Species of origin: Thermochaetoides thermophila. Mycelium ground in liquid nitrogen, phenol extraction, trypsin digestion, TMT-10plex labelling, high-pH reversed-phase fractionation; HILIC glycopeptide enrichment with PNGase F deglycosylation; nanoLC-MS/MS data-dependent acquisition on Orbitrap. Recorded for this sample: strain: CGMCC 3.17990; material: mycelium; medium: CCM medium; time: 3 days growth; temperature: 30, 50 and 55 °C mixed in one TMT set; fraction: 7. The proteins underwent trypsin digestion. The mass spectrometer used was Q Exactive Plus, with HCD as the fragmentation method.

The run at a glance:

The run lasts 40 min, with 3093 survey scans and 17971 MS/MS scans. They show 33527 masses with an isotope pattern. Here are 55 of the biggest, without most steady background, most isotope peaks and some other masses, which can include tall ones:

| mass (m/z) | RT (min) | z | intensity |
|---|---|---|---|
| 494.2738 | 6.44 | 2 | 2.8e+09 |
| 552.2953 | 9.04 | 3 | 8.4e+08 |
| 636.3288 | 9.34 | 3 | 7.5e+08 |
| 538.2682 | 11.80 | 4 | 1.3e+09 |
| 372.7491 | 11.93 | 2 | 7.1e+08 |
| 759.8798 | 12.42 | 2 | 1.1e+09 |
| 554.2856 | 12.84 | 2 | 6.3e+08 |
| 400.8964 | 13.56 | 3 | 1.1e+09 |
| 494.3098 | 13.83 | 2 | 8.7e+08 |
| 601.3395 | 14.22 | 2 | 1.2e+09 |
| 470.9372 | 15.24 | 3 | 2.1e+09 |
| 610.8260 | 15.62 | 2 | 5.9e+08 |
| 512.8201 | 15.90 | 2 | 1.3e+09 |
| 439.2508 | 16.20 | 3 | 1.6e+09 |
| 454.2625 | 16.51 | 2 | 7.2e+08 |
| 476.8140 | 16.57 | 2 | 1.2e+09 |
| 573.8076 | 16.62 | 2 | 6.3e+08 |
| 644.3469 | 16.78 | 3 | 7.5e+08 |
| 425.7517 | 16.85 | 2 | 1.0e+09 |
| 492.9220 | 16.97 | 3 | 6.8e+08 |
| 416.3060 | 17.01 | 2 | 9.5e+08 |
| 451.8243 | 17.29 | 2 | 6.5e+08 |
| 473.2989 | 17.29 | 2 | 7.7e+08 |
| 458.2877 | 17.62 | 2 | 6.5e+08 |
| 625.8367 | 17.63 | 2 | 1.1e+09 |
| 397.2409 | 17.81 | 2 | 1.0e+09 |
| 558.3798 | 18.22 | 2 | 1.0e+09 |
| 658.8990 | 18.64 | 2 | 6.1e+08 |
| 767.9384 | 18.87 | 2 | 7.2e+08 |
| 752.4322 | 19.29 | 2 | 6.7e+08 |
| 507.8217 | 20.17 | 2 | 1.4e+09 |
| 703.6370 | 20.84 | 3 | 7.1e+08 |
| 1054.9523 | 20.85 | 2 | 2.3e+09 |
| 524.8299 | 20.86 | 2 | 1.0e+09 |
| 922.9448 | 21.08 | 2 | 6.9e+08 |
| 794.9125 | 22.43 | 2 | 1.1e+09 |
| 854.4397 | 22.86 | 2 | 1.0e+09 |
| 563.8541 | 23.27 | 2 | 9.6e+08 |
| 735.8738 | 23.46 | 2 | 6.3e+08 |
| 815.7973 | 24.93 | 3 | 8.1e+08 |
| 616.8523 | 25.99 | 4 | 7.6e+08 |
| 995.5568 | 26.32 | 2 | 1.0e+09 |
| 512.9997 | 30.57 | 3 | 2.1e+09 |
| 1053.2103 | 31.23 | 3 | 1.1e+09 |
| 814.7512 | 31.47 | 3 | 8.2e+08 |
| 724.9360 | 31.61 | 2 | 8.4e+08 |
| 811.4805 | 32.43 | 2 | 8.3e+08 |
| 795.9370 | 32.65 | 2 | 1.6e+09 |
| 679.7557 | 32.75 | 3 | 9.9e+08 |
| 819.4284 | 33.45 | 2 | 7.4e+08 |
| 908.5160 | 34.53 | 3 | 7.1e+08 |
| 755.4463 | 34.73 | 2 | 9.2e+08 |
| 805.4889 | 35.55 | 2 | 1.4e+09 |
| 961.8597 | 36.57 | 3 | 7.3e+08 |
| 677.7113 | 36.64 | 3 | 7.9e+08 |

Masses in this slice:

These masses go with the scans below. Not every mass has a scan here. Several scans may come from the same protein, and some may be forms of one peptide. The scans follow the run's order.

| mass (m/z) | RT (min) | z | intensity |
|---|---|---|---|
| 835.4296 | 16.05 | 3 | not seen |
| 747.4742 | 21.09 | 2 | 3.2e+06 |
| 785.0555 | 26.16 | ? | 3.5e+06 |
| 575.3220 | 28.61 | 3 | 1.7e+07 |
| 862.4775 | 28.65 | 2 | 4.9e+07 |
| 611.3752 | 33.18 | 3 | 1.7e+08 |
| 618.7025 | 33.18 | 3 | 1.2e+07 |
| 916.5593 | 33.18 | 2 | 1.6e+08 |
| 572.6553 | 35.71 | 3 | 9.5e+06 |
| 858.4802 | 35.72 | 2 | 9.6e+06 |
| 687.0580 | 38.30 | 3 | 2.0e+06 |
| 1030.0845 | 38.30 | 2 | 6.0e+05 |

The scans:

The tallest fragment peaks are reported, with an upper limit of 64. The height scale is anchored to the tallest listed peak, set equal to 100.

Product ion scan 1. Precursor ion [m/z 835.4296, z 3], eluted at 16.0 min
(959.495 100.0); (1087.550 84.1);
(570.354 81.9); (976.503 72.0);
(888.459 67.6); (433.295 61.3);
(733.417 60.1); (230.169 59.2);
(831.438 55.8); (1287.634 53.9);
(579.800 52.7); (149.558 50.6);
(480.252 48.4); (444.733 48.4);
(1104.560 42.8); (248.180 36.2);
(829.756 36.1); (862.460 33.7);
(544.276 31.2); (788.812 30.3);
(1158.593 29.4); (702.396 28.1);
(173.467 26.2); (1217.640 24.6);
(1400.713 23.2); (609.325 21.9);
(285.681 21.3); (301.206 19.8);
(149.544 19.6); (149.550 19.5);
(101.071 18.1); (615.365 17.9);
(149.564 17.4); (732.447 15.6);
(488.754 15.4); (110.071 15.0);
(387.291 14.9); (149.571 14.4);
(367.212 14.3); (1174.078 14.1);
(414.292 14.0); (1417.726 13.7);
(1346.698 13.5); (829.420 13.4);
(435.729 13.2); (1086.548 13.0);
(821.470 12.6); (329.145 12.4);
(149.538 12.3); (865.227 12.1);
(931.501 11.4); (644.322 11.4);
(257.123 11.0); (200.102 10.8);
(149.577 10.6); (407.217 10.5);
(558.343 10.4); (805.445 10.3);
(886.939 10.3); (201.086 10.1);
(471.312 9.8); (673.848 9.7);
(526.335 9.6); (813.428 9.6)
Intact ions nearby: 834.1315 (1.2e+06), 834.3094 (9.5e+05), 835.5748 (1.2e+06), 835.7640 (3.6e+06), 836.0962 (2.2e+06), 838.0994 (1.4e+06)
Peak annotations:
570.354: y2 +H[Carbamidomethyl]K[TMT6plex]
285.681: y2(2+)
733.417: y3 +Y
367.212: y3(2+)
862.460: y4 +E
976.503: y5 +N
488.754: y5(2+)
1104.560: y6 +Q
1217.640: y7 +L
609.325: y7(2+)
1346.698: y8 +E
673.848: y8(2+)
1417.726: y9 +A
301.206: b1 +[TMT6plex]-A
414.292: b2 +I
471.312: b3 +G
558.343: b4 +S
615.365: b5 +G
702.396: b6 +S
831.438: b7 +E
888.459: b8 +G
959.495: b9 +A
1087.550: b10 +Q
1158.593: b11 +A
1287.634: b12 +E
1400.713: b13 +L
1086.548: y6-H2O
544.276: y6-NH3(2+)
813.428: b7-H2O
931.501: a9
829.420: parent-H2O(3+)
829.756: parent-NH3(3+)
200.102: int AQ
201.086: int AE
257.123: int GAQ
329.145: int QAE
101.071: imm. Q
110.071: imm. H
230.169: whole tag
Peptide: [TMT6plex]-AIGSGSEGAQAELQNEYH[Carbamidomethyl]K[TMT6plex] (0.90)
From: Proteasome alpha-type subunits domain-containing protein (CTHT_0029600, G0S8E5, Chaetomium thermophilum)

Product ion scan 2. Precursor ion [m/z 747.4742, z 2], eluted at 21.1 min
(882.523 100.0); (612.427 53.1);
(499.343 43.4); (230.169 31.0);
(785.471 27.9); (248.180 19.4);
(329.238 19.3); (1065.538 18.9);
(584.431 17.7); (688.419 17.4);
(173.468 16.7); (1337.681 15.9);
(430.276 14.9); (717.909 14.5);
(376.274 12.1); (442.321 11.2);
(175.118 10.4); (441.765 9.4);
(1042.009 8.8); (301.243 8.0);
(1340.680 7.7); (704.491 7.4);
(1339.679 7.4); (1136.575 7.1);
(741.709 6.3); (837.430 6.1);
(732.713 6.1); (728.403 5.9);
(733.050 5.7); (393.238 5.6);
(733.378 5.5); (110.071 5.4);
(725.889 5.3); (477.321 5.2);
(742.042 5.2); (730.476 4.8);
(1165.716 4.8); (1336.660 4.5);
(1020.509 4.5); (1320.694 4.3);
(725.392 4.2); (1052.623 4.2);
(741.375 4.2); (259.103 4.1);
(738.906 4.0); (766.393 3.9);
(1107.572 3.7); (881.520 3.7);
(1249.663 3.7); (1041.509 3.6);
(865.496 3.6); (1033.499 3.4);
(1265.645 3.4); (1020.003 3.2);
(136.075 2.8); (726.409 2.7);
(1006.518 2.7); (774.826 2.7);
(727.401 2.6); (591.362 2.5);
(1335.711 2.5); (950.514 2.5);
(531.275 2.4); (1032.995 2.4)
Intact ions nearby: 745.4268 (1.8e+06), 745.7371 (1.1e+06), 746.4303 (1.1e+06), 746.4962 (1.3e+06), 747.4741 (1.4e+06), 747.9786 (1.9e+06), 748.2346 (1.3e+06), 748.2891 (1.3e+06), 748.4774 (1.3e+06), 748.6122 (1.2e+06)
Peak annotations:
376.274: y1 +K[TMT6plex]
477.321: y2 +T
591.362: y3 +N
688.419: y4 +P
785.471: y5 +P
393.238: y5(2+)
882.523: y6 +P
441.765: y6(2+)
1052.623: y8 +GI
1165.716: y9 +I
329.238: b1 +[TMT6plex]-V
442.321: b2 +I
499.343: b3 +G
612.427: b4 +I
865.496: y6-NH3
301.243: a1
584.431: a4
230.169: whole tag
Peptide: [TMT6plex]-VIGIPPPNTK[TMT6plex] (0.99)
From: Acid phosphatase-like protein (CTHT_0001990, G0RZ77, Chaetomium thermophilum)

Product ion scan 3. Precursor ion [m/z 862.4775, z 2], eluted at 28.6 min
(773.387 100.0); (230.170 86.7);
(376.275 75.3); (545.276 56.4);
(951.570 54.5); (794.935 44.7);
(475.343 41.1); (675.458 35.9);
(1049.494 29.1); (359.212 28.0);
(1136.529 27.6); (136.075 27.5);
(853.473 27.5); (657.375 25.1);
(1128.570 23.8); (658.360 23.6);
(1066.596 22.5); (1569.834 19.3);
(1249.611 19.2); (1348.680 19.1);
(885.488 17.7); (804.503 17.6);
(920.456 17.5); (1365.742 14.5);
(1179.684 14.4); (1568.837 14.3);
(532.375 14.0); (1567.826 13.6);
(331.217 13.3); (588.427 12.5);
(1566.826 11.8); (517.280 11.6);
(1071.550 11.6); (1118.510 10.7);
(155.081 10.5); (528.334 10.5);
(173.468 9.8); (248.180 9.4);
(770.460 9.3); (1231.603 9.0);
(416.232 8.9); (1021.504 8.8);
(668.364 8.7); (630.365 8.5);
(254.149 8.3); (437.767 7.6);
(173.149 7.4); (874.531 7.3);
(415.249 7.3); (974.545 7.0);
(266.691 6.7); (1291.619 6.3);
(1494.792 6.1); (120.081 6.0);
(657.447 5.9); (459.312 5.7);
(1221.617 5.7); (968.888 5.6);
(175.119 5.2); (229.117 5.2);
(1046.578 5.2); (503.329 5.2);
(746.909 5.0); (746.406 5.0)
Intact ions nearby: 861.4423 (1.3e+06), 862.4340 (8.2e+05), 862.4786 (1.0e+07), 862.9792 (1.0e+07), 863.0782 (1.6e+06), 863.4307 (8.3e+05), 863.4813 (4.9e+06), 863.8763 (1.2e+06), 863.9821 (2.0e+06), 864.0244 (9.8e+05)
Peak annotations:
376.275: y1 +K[TMT6plex]
475.343: y2 +V
588.427: y3 +I
675.458: y4 +S
804.503: y5 +E
951.570: y6 +F
1066.596: y7 +D
1179.684: y8 +I
1365.742: y10 +GE
359.212: b1 +[TMT6plex]-E
416.232: b2 +G
545.276: b3 +E
658.360: b4 +I
773.387: b5 +D
920.456: b6 +F
1049.494: b7 +E
1136.529: b8 +S
1249.611: b9 +I
1348.680: b10 +V
657.447: y4-H2O
1118.510: b8-H2O
1231.603: b9-H2O
331.217: a1
517.280: a3
630.365: a4
1021.504: a7
1221.617: a9
853.473: parent-H2O(2+)
229.117: int ID
120.081: imm. F
230.170: whole tag
Peptide: [TMT6plex]-EGEIDFESIVK[TMT6plex] (0.99)
From: 26S protease subunit RPT4 (26S protease subunit SUG2)-like protein (CTHT_0003750, G0RZQ0, Chaetomium thermophilum)

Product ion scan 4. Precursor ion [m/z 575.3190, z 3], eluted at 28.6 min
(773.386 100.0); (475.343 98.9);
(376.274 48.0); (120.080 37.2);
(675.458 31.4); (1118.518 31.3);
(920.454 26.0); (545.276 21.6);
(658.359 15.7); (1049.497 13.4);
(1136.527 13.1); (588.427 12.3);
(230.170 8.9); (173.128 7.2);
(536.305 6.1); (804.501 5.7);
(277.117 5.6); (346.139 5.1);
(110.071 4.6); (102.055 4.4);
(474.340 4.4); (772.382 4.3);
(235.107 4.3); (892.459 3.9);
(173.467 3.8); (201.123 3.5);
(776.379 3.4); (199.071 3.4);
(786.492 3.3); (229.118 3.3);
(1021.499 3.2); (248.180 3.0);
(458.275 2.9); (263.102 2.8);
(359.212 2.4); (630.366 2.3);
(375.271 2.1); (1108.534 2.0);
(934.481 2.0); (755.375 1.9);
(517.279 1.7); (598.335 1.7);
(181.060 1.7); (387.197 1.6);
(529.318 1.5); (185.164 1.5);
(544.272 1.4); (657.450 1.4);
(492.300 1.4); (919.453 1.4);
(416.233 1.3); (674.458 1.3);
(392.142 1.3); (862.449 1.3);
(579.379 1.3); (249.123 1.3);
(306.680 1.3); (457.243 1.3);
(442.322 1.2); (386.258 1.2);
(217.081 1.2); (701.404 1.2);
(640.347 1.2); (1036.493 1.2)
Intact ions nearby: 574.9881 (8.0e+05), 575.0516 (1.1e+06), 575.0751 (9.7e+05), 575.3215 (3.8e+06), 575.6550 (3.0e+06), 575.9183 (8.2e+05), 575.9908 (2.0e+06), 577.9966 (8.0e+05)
The same neutral mass as scan 3, at another charge and at about the same time. The peaks in common include that scan's b6, b7, b8, y1, y2, y3, y4 and y5.
Peak annotations:
376.274: y1 +K[TMT6plex]
475.343: y2 +V
588.427: y3 +I
675.458: y4 +S
804.501: y5 +E
359.212: b1 +[TMT6plex]-E
416.233: b2 +G
545.276: b3 +E
658.359: b4 +I
773.386: b5 +D
920.454: b6 +F
1049.497: b7 +E
1136.527: b8 +S
657.450: y4-H2O
786.492: y5-H2O
640.347: b4-H2O
755.375: b5-H2O
1118.518: b8-H2O
517.279: a3
630.366: a4
892.459: a6
1021.499: a7
1108.534: a8
173.128: int SI-CO
199.071: int ES-H2O
201.123: int SI
217.081: int ES
229.118: int ID
235.107: int DF-CO
249.123: int FE-CO
263.102: int DF
277.117: int FE
392.142: int DFE
102.055: imm. E
120.080: imm. F
230.170: whole tag
Peptide: [TMT6plex]-EGEIDFESIVK[TMT6plex] (0.99)
From: 26S protease subunit RPT4 (26S protease subunit SUG2)-like protein (CTHT_0003750, G0RZQ0, Chaetomium thermophilum)

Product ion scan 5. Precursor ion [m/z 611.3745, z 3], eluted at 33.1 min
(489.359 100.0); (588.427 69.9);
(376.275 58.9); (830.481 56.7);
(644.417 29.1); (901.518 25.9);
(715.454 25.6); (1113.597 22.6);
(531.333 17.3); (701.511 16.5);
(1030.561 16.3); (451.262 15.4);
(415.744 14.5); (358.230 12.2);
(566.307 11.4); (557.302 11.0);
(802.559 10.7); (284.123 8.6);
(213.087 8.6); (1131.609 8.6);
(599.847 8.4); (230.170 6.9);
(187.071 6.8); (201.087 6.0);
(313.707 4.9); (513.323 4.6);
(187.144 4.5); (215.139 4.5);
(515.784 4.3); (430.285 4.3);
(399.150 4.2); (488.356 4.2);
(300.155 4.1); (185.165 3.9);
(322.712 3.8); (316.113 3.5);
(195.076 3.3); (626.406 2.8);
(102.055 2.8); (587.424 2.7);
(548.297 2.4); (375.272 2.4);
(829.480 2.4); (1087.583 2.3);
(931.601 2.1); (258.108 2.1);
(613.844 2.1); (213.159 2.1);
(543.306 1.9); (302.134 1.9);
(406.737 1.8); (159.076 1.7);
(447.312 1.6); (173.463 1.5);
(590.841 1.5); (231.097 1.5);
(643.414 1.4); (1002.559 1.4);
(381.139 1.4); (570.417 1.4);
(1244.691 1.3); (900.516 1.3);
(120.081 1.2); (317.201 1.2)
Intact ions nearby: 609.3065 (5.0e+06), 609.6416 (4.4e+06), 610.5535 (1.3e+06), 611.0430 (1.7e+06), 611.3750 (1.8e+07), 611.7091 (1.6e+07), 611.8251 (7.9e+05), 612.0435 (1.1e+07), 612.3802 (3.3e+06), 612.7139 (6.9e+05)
Peak annotations:
376.275: y1 +K[TMT6plex]
489.359: y2 +L
588.427: y3 +V
701.511: y4 +L
802.559: y5 +T
931.601: y6 +E
317.201: b1 +[TMT6plex]-S
430.285: b2 +L
531.333: b3 +T
644.417: b4 +L
715.454: b5 +A
830.481: b6 +D
901.518: b7 +A
1030.561: b8 +E
1131.609: b9 +T
1244.691: b10 +L
570.417: y3-H2O
513.323: b3-H2O
626.406: b4-H2O
1113.597: b9-H2O
1002.559: a8
159.076: int AD-CO
185.165: int LV-CO
187.071: int AD
187.144: int LT-CO
201.087: int AE
213.087: int ET-H2O
213.159: int LV
215.139: int LT
231.097: int ET
258.108: int ADA
284.123: int AET-H2O
300.155: int LAD
302.134: int AET
316.113: int DAE
102.055: imm. E
230.170: whole tag
Peptide: [TMT6plex]-SLTLADAETLVLK[TMT6plex] (0.99)
From: Proteasome alpha-type subunits domain-containing protein (CTHT_0029600, G0S8E5, Chaetomium thermophilum)

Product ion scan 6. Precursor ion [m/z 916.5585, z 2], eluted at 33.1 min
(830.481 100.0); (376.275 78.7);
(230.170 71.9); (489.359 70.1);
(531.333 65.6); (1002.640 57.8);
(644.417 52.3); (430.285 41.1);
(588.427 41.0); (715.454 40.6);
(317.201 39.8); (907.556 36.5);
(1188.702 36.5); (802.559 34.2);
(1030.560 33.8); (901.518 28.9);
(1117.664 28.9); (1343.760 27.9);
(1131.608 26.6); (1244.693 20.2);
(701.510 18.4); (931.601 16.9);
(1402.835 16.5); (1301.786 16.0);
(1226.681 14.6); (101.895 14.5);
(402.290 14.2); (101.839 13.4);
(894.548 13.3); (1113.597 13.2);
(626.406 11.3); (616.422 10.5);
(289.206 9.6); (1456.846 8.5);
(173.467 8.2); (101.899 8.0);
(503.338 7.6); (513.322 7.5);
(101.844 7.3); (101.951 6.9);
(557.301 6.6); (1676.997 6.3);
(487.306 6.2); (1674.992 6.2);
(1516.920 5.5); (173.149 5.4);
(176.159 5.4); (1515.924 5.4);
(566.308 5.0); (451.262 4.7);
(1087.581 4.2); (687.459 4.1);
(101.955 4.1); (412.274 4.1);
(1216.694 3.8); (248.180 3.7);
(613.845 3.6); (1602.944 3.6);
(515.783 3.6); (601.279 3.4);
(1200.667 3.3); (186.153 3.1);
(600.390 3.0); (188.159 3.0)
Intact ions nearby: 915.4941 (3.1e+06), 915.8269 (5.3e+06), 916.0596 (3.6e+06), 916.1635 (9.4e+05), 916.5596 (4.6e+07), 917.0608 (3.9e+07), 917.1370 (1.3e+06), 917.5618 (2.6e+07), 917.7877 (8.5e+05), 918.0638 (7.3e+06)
The same neutral mass as scan 5, in a different charge state and at about the same time. The peaks in common include scan 5's b9, b10, y1, y2, y3, y4, y5 and y6.
Peak annotations:
376.275: y1 +K[TMT6plex]
489.359: y2 +L
588.427: y3 +V
701.510: y4 +L
802.559: y5 +T
931.601: y6 +E
1002.640: y7 +A
1117.664: y8 +D
1188.702: y9 +A
1301.786: y10 +L
1402.835: y11 +T
1515.924: y12 +L
317.201: b1 +[TMT6plex]-S
430.285: b2 +L
531.333: b3 +T
644.417: b4 +L
715.454: b5 +A
830.481: b6 +D
901.518: b7 +A
1030.560: b8 +E
1131.608: b9 +T
1244.693: b10 +L
1343.760: b11 +V
1456.846: b12 +L
412.274: b2-H2O
513.322: b3-H2O
626.406: b4-H2O
1113.597: b9-H2O
1226.681: b10-H2O
289.206: a1
402.290: a2
503.338: a3
616.422: a4
687.459: a5
1216.694: a10
907.556: parent-H2O(2+)
230.170: whole tag
1516.920: y12 isotope
Peptide: [TMT6plex]-SLTLADAETLVLK[TMT6plex] (0.99)
From: Proteasome alpha-type subunits domain-containing protein (CTHT_0029600, G0S8E5, Chaetomium thermophilum)

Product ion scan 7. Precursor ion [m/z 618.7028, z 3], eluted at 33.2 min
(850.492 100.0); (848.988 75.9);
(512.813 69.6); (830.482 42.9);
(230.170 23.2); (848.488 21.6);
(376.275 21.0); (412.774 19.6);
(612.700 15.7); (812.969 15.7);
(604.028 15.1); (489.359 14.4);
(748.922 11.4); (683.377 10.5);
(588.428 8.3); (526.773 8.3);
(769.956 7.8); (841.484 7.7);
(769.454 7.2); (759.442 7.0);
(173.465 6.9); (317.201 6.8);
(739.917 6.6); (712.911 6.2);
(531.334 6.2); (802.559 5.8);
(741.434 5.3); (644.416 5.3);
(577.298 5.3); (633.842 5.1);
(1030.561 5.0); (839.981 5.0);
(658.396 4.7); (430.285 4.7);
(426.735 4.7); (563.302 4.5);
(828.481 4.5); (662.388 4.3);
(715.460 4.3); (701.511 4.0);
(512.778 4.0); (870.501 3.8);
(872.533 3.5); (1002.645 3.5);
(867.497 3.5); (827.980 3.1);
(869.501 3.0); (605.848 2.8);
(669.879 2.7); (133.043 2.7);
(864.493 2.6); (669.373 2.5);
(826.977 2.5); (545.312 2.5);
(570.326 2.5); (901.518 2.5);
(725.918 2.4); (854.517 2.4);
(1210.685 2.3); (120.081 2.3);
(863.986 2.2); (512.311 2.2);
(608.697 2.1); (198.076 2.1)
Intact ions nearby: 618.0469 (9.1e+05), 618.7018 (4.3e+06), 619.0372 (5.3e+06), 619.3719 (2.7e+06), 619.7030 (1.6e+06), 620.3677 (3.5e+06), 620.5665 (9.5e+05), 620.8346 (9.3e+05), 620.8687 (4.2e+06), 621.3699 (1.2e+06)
Relative to scan 6, the neutral mass is about 21.98 Da heavier. Recurring here: scan 6's b5, b6, b7, y1, y2, y3, y4 and y5. Moved by the same mass: scan 6's y9 to 1210.685.
Peak annotations:
376.275: y1 +K[TMT6plex]
489.359: y2 +L
588.428: y3 +V
701.511: y4 +L
802.559: y5 +T
512.813: y7(2+) +AE[Cation:Na]
570.326: y8(2+) +D
1210.685: y9 +A
605.848: y9(2+)
662.388: y10(2+) +L
712.911: y11(2+) +T
769.454: y12(2+) +L
317.201: b1 +[TMT6plex]-S
430.285: b2 +L
531.334: b3 +T
644.416: b4 +L
715.460: b5 +A
830.482: b6 +D
901.518: b7 +A
612.700: parent-H2O(3+)
230.170: whole tag
769.956: y12(2+) isotope
Peptide: [TMT6plex]-SLTLADAETLVLK[TMT6plex] with a sodium ion in place of a proton (+21.982 Da) (unlocalised) (0.90)
From: Proteasome alpha-type subunits domain-containing protein (CTHT_0029600, G0S8E5, Chaetomium thermophilum)

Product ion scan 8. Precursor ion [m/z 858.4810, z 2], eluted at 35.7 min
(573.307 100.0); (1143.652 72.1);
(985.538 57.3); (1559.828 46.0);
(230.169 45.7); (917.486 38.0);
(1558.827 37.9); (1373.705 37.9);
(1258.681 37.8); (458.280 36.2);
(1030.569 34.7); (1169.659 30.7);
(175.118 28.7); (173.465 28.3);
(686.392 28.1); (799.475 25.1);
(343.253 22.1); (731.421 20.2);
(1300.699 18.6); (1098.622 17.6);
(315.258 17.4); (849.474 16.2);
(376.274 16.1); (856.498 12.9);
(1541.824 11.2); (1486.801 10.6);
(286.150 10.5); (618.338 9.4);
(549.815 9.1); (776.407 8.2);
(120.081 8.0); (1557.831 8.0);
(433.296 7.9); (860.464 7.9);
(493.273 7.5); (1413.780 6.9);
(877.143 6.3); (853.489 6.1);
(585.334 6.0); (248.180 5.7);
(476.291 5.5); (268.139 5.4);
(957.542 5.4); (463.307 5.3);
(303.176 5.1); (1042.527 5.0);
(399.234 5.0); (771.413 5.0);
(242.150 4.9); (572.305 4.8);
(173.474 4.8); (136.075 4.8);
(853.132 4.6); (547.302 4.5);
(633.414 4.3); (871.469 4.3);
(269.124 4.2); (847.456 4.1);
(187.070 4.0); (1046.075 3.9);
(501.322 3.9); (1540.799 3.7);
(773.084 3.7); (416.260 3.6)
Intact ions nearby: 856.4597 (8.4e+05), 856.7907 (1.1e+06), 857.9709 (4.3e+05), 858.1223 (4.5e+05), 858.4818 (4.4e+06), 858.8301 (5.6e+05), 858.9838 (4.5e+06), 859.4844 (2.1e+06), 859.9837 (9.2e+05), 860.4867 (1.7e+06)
Peak annotations:
175.118: y1 +R
303.176: y2 +Q
416.260: y3 +I
547.302: y4 +M
618.338: y5 +A
731.421: y6 +I
860.464: y7 +E
917.486: y8 +G
1030.569: y9 +L
1143.652: y10 +I
1258.681: y11 +D
1373.705: y12 +D
343.253: b1 +[TMT6plex]-I
458.280: b2 +D
573.307: b3 +D
686.392: b4 +I
799.475: b5 +L
856.498: b6 +G
985.538: b7 +E
1098.622: b8 +I
1169.659: b9 +A
1300.699: b10 +M
1413.780: b11 +I
286.150: y2-NH3
399.234: y3-NH3
315.258: a1
957.542: a7
849.474: parent-H2O(2+)
187.070: int GE
242.150: int IQ
230.169: whole tag
Peptide: [TMT6plex]-IDDILGEIAMIQR (0.99)
From: Uncharacterized protein (CTHT_0015440, G0S1Z9, Chaetomium thermophilum)

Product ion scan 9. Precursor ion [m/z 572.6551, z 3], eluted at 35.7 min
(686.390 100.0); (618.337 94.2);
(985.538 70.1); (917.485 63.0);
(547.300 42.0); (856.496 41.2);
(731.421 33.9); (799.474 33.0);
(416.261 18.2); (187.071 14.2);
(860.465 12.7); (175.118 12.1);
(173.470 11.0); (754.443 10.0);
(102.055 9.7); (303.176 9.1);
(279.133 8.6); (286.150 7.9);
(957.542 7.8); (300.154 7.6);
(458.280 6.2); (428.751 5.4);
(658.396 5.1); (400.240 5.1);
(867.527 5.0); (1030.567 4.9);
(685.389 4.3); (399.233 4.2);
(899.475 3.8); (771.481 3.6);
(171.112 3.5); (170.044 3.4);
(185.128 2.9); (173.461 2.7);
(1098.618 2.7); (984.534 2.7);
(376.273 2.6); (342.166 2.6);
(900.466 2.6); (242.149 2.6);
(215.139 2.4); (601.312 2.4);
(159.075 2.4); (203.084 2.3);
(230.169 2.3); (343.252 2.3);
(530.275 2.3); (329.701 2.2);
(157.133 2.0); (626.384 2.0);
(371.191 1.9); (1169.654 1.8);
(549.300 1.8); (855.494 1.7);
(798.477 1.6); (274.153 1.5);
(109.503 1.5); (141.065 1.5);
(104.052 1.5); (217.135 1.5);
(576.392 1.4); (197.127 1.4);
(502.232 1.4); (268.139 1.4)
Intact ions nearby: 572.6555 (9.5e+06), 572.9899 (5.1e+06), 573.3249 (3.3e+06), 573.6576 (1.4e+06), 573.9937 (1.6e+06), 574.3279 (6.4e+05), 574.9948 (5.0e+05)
Same neutral mass as scan 8, at another charge and at about the same time. Recurring here: that scan's y2, y3, y4, y5, y6, y7, y8 and y9.
Peak annotations:
175.118: y1 +R
303.176: y2 +Q
416.261: y3 +I
547.300: y4 +M
274.153: y4(2+)
618.337: y5 +A
731.421: y6 +I
860.465: y7 +E
917.485: y8 +G
1030.567: y9 +L
343.252: b1 +[TMT6plex]-I
458.280: b2 +D
686.390: b4 +DI
799.474: b5 +L
856.496: b6 +G
985.538: b7 +E
1098.618: b8 +I
1169.654: b9 +A
286.150: y2-NH3
399.233: y3-NH3
530.275: y4-NH3
601.312: y5-NH3
899.475: y8-H2O
900.466: y8-NH3
658.396: a4
771.481: a5
957.542: a7
157.133: int IA-CO
159.075: int GE-CO
171.112: int LG
185.128: int IA
187.071: int GE
203.084: int AM
242.149: int IQ
300.154: int LGE
371.191: int GEIA
102.055: imm. E
104.052: imm. M
230.169: whole tag
Peptide: [TMT6plex]-IDDILGEIAMIQR (0.99)
From: Uncharacterized protein (CTHT_0015440, G0S1Z9, Chaetomium thermophilum)

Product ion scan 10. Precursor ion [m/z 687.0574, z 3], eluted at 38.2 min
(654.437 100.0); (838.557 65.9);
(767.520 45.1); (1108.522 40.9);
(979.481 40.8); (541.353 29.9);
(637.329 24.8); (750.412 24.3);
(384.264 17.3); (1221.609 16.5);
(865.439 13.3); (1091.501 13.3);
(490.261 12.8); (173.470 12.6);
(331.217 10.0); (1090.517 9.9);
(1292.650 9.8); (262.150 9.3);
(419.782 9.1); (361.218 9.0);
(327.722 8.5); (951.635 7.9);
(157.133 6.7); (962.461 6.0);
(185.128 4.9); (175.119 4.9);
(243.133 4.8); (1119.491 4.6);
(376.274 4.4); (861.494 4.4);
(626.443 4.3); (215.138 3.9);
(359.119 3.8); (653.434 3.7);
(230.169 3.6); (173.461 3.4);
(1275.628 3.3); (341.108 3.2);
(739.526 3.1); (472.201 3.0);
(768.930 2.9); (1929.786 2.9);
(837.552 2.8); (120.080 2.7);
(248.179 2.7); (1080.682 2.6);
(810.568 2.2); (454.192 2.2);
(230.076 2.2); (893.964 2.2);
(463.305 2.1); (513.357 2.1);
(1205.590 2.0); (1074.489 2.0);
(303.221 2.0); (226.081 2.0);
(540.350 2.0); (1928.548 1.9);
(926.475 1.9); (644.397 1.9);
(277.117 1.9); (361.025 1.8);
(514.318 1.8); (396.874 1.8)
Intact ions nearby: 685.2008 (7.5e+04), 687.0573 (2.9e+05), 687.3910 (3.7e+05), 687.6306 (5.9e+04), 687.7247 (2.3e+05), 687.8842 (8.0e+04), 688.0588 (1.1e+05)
Peak annotations:
175.119: y1 +R
262.150: y2 +S
361.218: y3 +V
490.261: y4 +E
637.329: y5 +F
750.412: y6 +L
865.439: y7 +D
979.481: y8 +N
1108.522: y9 +E
1221.609: y10 +I
1292.650: y11 +A
331.217: b1 +[TMT6plex]-T
541.353: b3 +PL
654.437: b4 +L
767.520: b5 +L
838.557: b6 +A
951.635: b7 +I
1080.682: b8 +E
962.461: y8-NH3
1090.517: y9-H2O
1091.501: y9-NH3
1275.628: y11-NH3
303.221: a1
513.357: a3
626.443: a4
739.526: a5
810.568: a6
157.133: int LA-CO
185.128: int LA
215.138: int IE-CO
230.076: int ND
243.133: int IE
277.117: int FE
341.108: int END-H2O
359.119: int END
472.201: int IEND
120.080: imm. F
230.169: whole tag
Peptide: [TMT6plex]-TPLLLAIENDLFEVSR (0.99)
From: Uncharacterized protein (CTHT_0015440, G0S1Z9, Chaetomium thermophilum)

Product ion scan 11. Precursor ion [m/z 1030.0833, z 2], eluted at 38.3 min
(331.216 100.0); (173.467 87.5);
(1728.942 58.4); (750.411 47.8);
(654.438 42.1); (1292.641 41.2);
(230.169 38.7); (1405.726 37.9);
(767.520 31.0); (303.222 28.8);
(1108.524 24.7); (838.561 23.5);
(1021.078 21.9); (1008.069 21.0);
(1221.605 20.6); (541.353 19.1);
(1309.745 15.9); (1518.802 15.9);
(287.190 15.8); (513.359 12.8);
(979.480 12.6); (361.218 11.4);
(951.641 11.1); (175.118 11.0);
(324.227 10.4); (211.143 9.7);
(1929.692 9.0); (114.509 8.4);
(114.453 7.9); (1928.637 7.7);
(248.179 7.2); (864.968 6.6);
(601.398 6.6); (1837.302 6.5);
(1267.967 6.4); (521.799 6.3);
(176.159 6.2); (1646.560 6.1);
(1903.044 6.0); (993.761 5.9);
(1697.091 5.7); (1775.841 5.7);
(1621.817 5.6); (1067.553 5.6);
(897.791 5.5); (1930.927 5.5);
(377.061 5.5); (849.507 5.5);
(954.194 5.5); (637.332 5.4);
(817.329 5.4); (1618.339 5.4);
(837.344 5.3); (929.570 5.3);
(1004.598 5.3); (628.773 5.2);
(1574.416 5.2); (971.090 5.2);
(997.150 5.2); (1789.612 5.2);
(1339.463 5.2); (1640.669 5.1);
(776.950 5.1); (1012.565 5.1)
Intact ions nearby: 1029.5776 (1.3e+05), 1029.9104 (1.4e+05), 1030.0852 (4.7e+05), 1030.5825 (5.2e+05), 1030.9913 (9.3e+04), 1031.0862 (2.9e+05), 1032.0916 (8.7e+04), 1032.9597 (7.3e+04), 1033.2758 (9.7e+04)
Same neutral mass as scan 10, at another charge and at about the same time. Recurring here: scan 10's y1, y3, y5, y6, y8, y9, y10 and y11.
Peak annotations:
175.118: y1 +R
361.218: y3 +VS
637.332: y5 +FE
750.411: y6 +L
979.480: y8 +ND
1108.524: y9 +E
1221.605: y10 +I
1292.641: y11 +A
1405.726: y12 +L
1518.802: y13 +L
1728.942: y15 +PL
864.968: y15(2+)
331.216: b1 +[TMT6plex]-T
541.353: b3 +PL
654.438: b4 +L
767.520: b5 +L
838.561: b6 +A
951.641: b7 +I
1309.745: b10 +END
303.222: a1
513.359: a3
1021.078: parent-H2O(2+)
211.143: int PL
324.227: int PLL
230.169: whole tag
Peptide: [TMT6plex]-TPLLLAIENDLFEVSR (0.99)
From: Uncharacterized protein (CTHT_0015440, G0S1Z9, Chaetomium thermophilum)

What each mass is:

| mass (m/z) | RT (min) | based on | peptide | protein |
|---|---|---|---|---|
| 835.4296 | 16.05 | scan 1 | [TMT6plex]-AIGSGSEGAQAELQNEYH[Carbamidomethyl]K[TMT6plex] | Proteasome alpha-type subunits domain-containing protein (G0S8E5) |
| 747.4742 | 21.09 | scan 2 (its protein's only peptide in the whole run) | [TMT6plex]-VIGIPPPNTK[TMT6plex] | Acid phosphatase-like protein (G0RZ77) (rests on one peptide) |
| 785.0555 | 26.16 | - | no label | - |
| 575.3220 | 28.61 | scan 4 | [TMT6plex]-EGEIDFESIVK[TMT6plex] | 26S protease subunit RPT4 (26S protease subunit SUG2)-like protein (G0RZQ0) |
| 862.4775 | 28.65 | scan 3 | [TMT6plex]-EGEIDFESIVK[TMT6plex] | 26S protease subunit RPT4 (26S protease subunit SUG2)-like protein (G0RZQ0) |
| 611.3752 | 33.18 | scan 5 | [TMT6plex]-SLTLADAETLVLK[TMT6plex] | Proteasome alpha-type subunits domain-containing protein (G0S8E5) |
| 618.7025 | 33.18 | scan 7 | [TMT6plex]-SLTLADAETLVLK[TMT6plex] and a sodium ion in place of a proton (+21.982 Da), position not fixed by the fragments | Proteasome alpha-type subunits domain-containing protein (G0S8E5) |
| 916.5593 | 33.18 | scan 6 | [TMT6plex]-SLTLADAETLVLK[TMT6plex] | Proteasome alpha-type subunits domain-containing protein (G0S8E5) |
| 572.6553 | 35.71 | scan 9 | [TMT6plex]-IDDILGEIAMIQR | Uncharacterized protein (G0S1Z9) |
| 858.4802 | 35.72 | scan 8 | [TMT6plex]-IDDILGEIAMIQR | Uncharacterized protein (G0S1Z9) |
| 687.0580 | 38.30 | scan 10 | [TMT6plex]-TPLLLAIENDLFEVSR | Uncharacterized protein (G0S1Z9) |
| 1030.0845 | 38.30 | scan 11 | [TMT6plex]-TPLLLAIENDLFEVSR | Uncharacterized protein (G0S1Z9) |

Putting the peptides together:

- Scans 1, 5, 6 and 7: 2 peptides of Proteasome alpha-type subunits domain-containing protein (CTHT_0029600, G0S8E5, Chaetomium thermophilum). These scans cover residues 186-217 of its 261 residues.
- Scans 8, 9, 10 and 11: 2 peptides of Uncharacterized protein (CTHT_0015440, G0S1Z9, Chaetomium thermophilum). These scans cover residues 84-99 and 774-786 of its 1003 residues.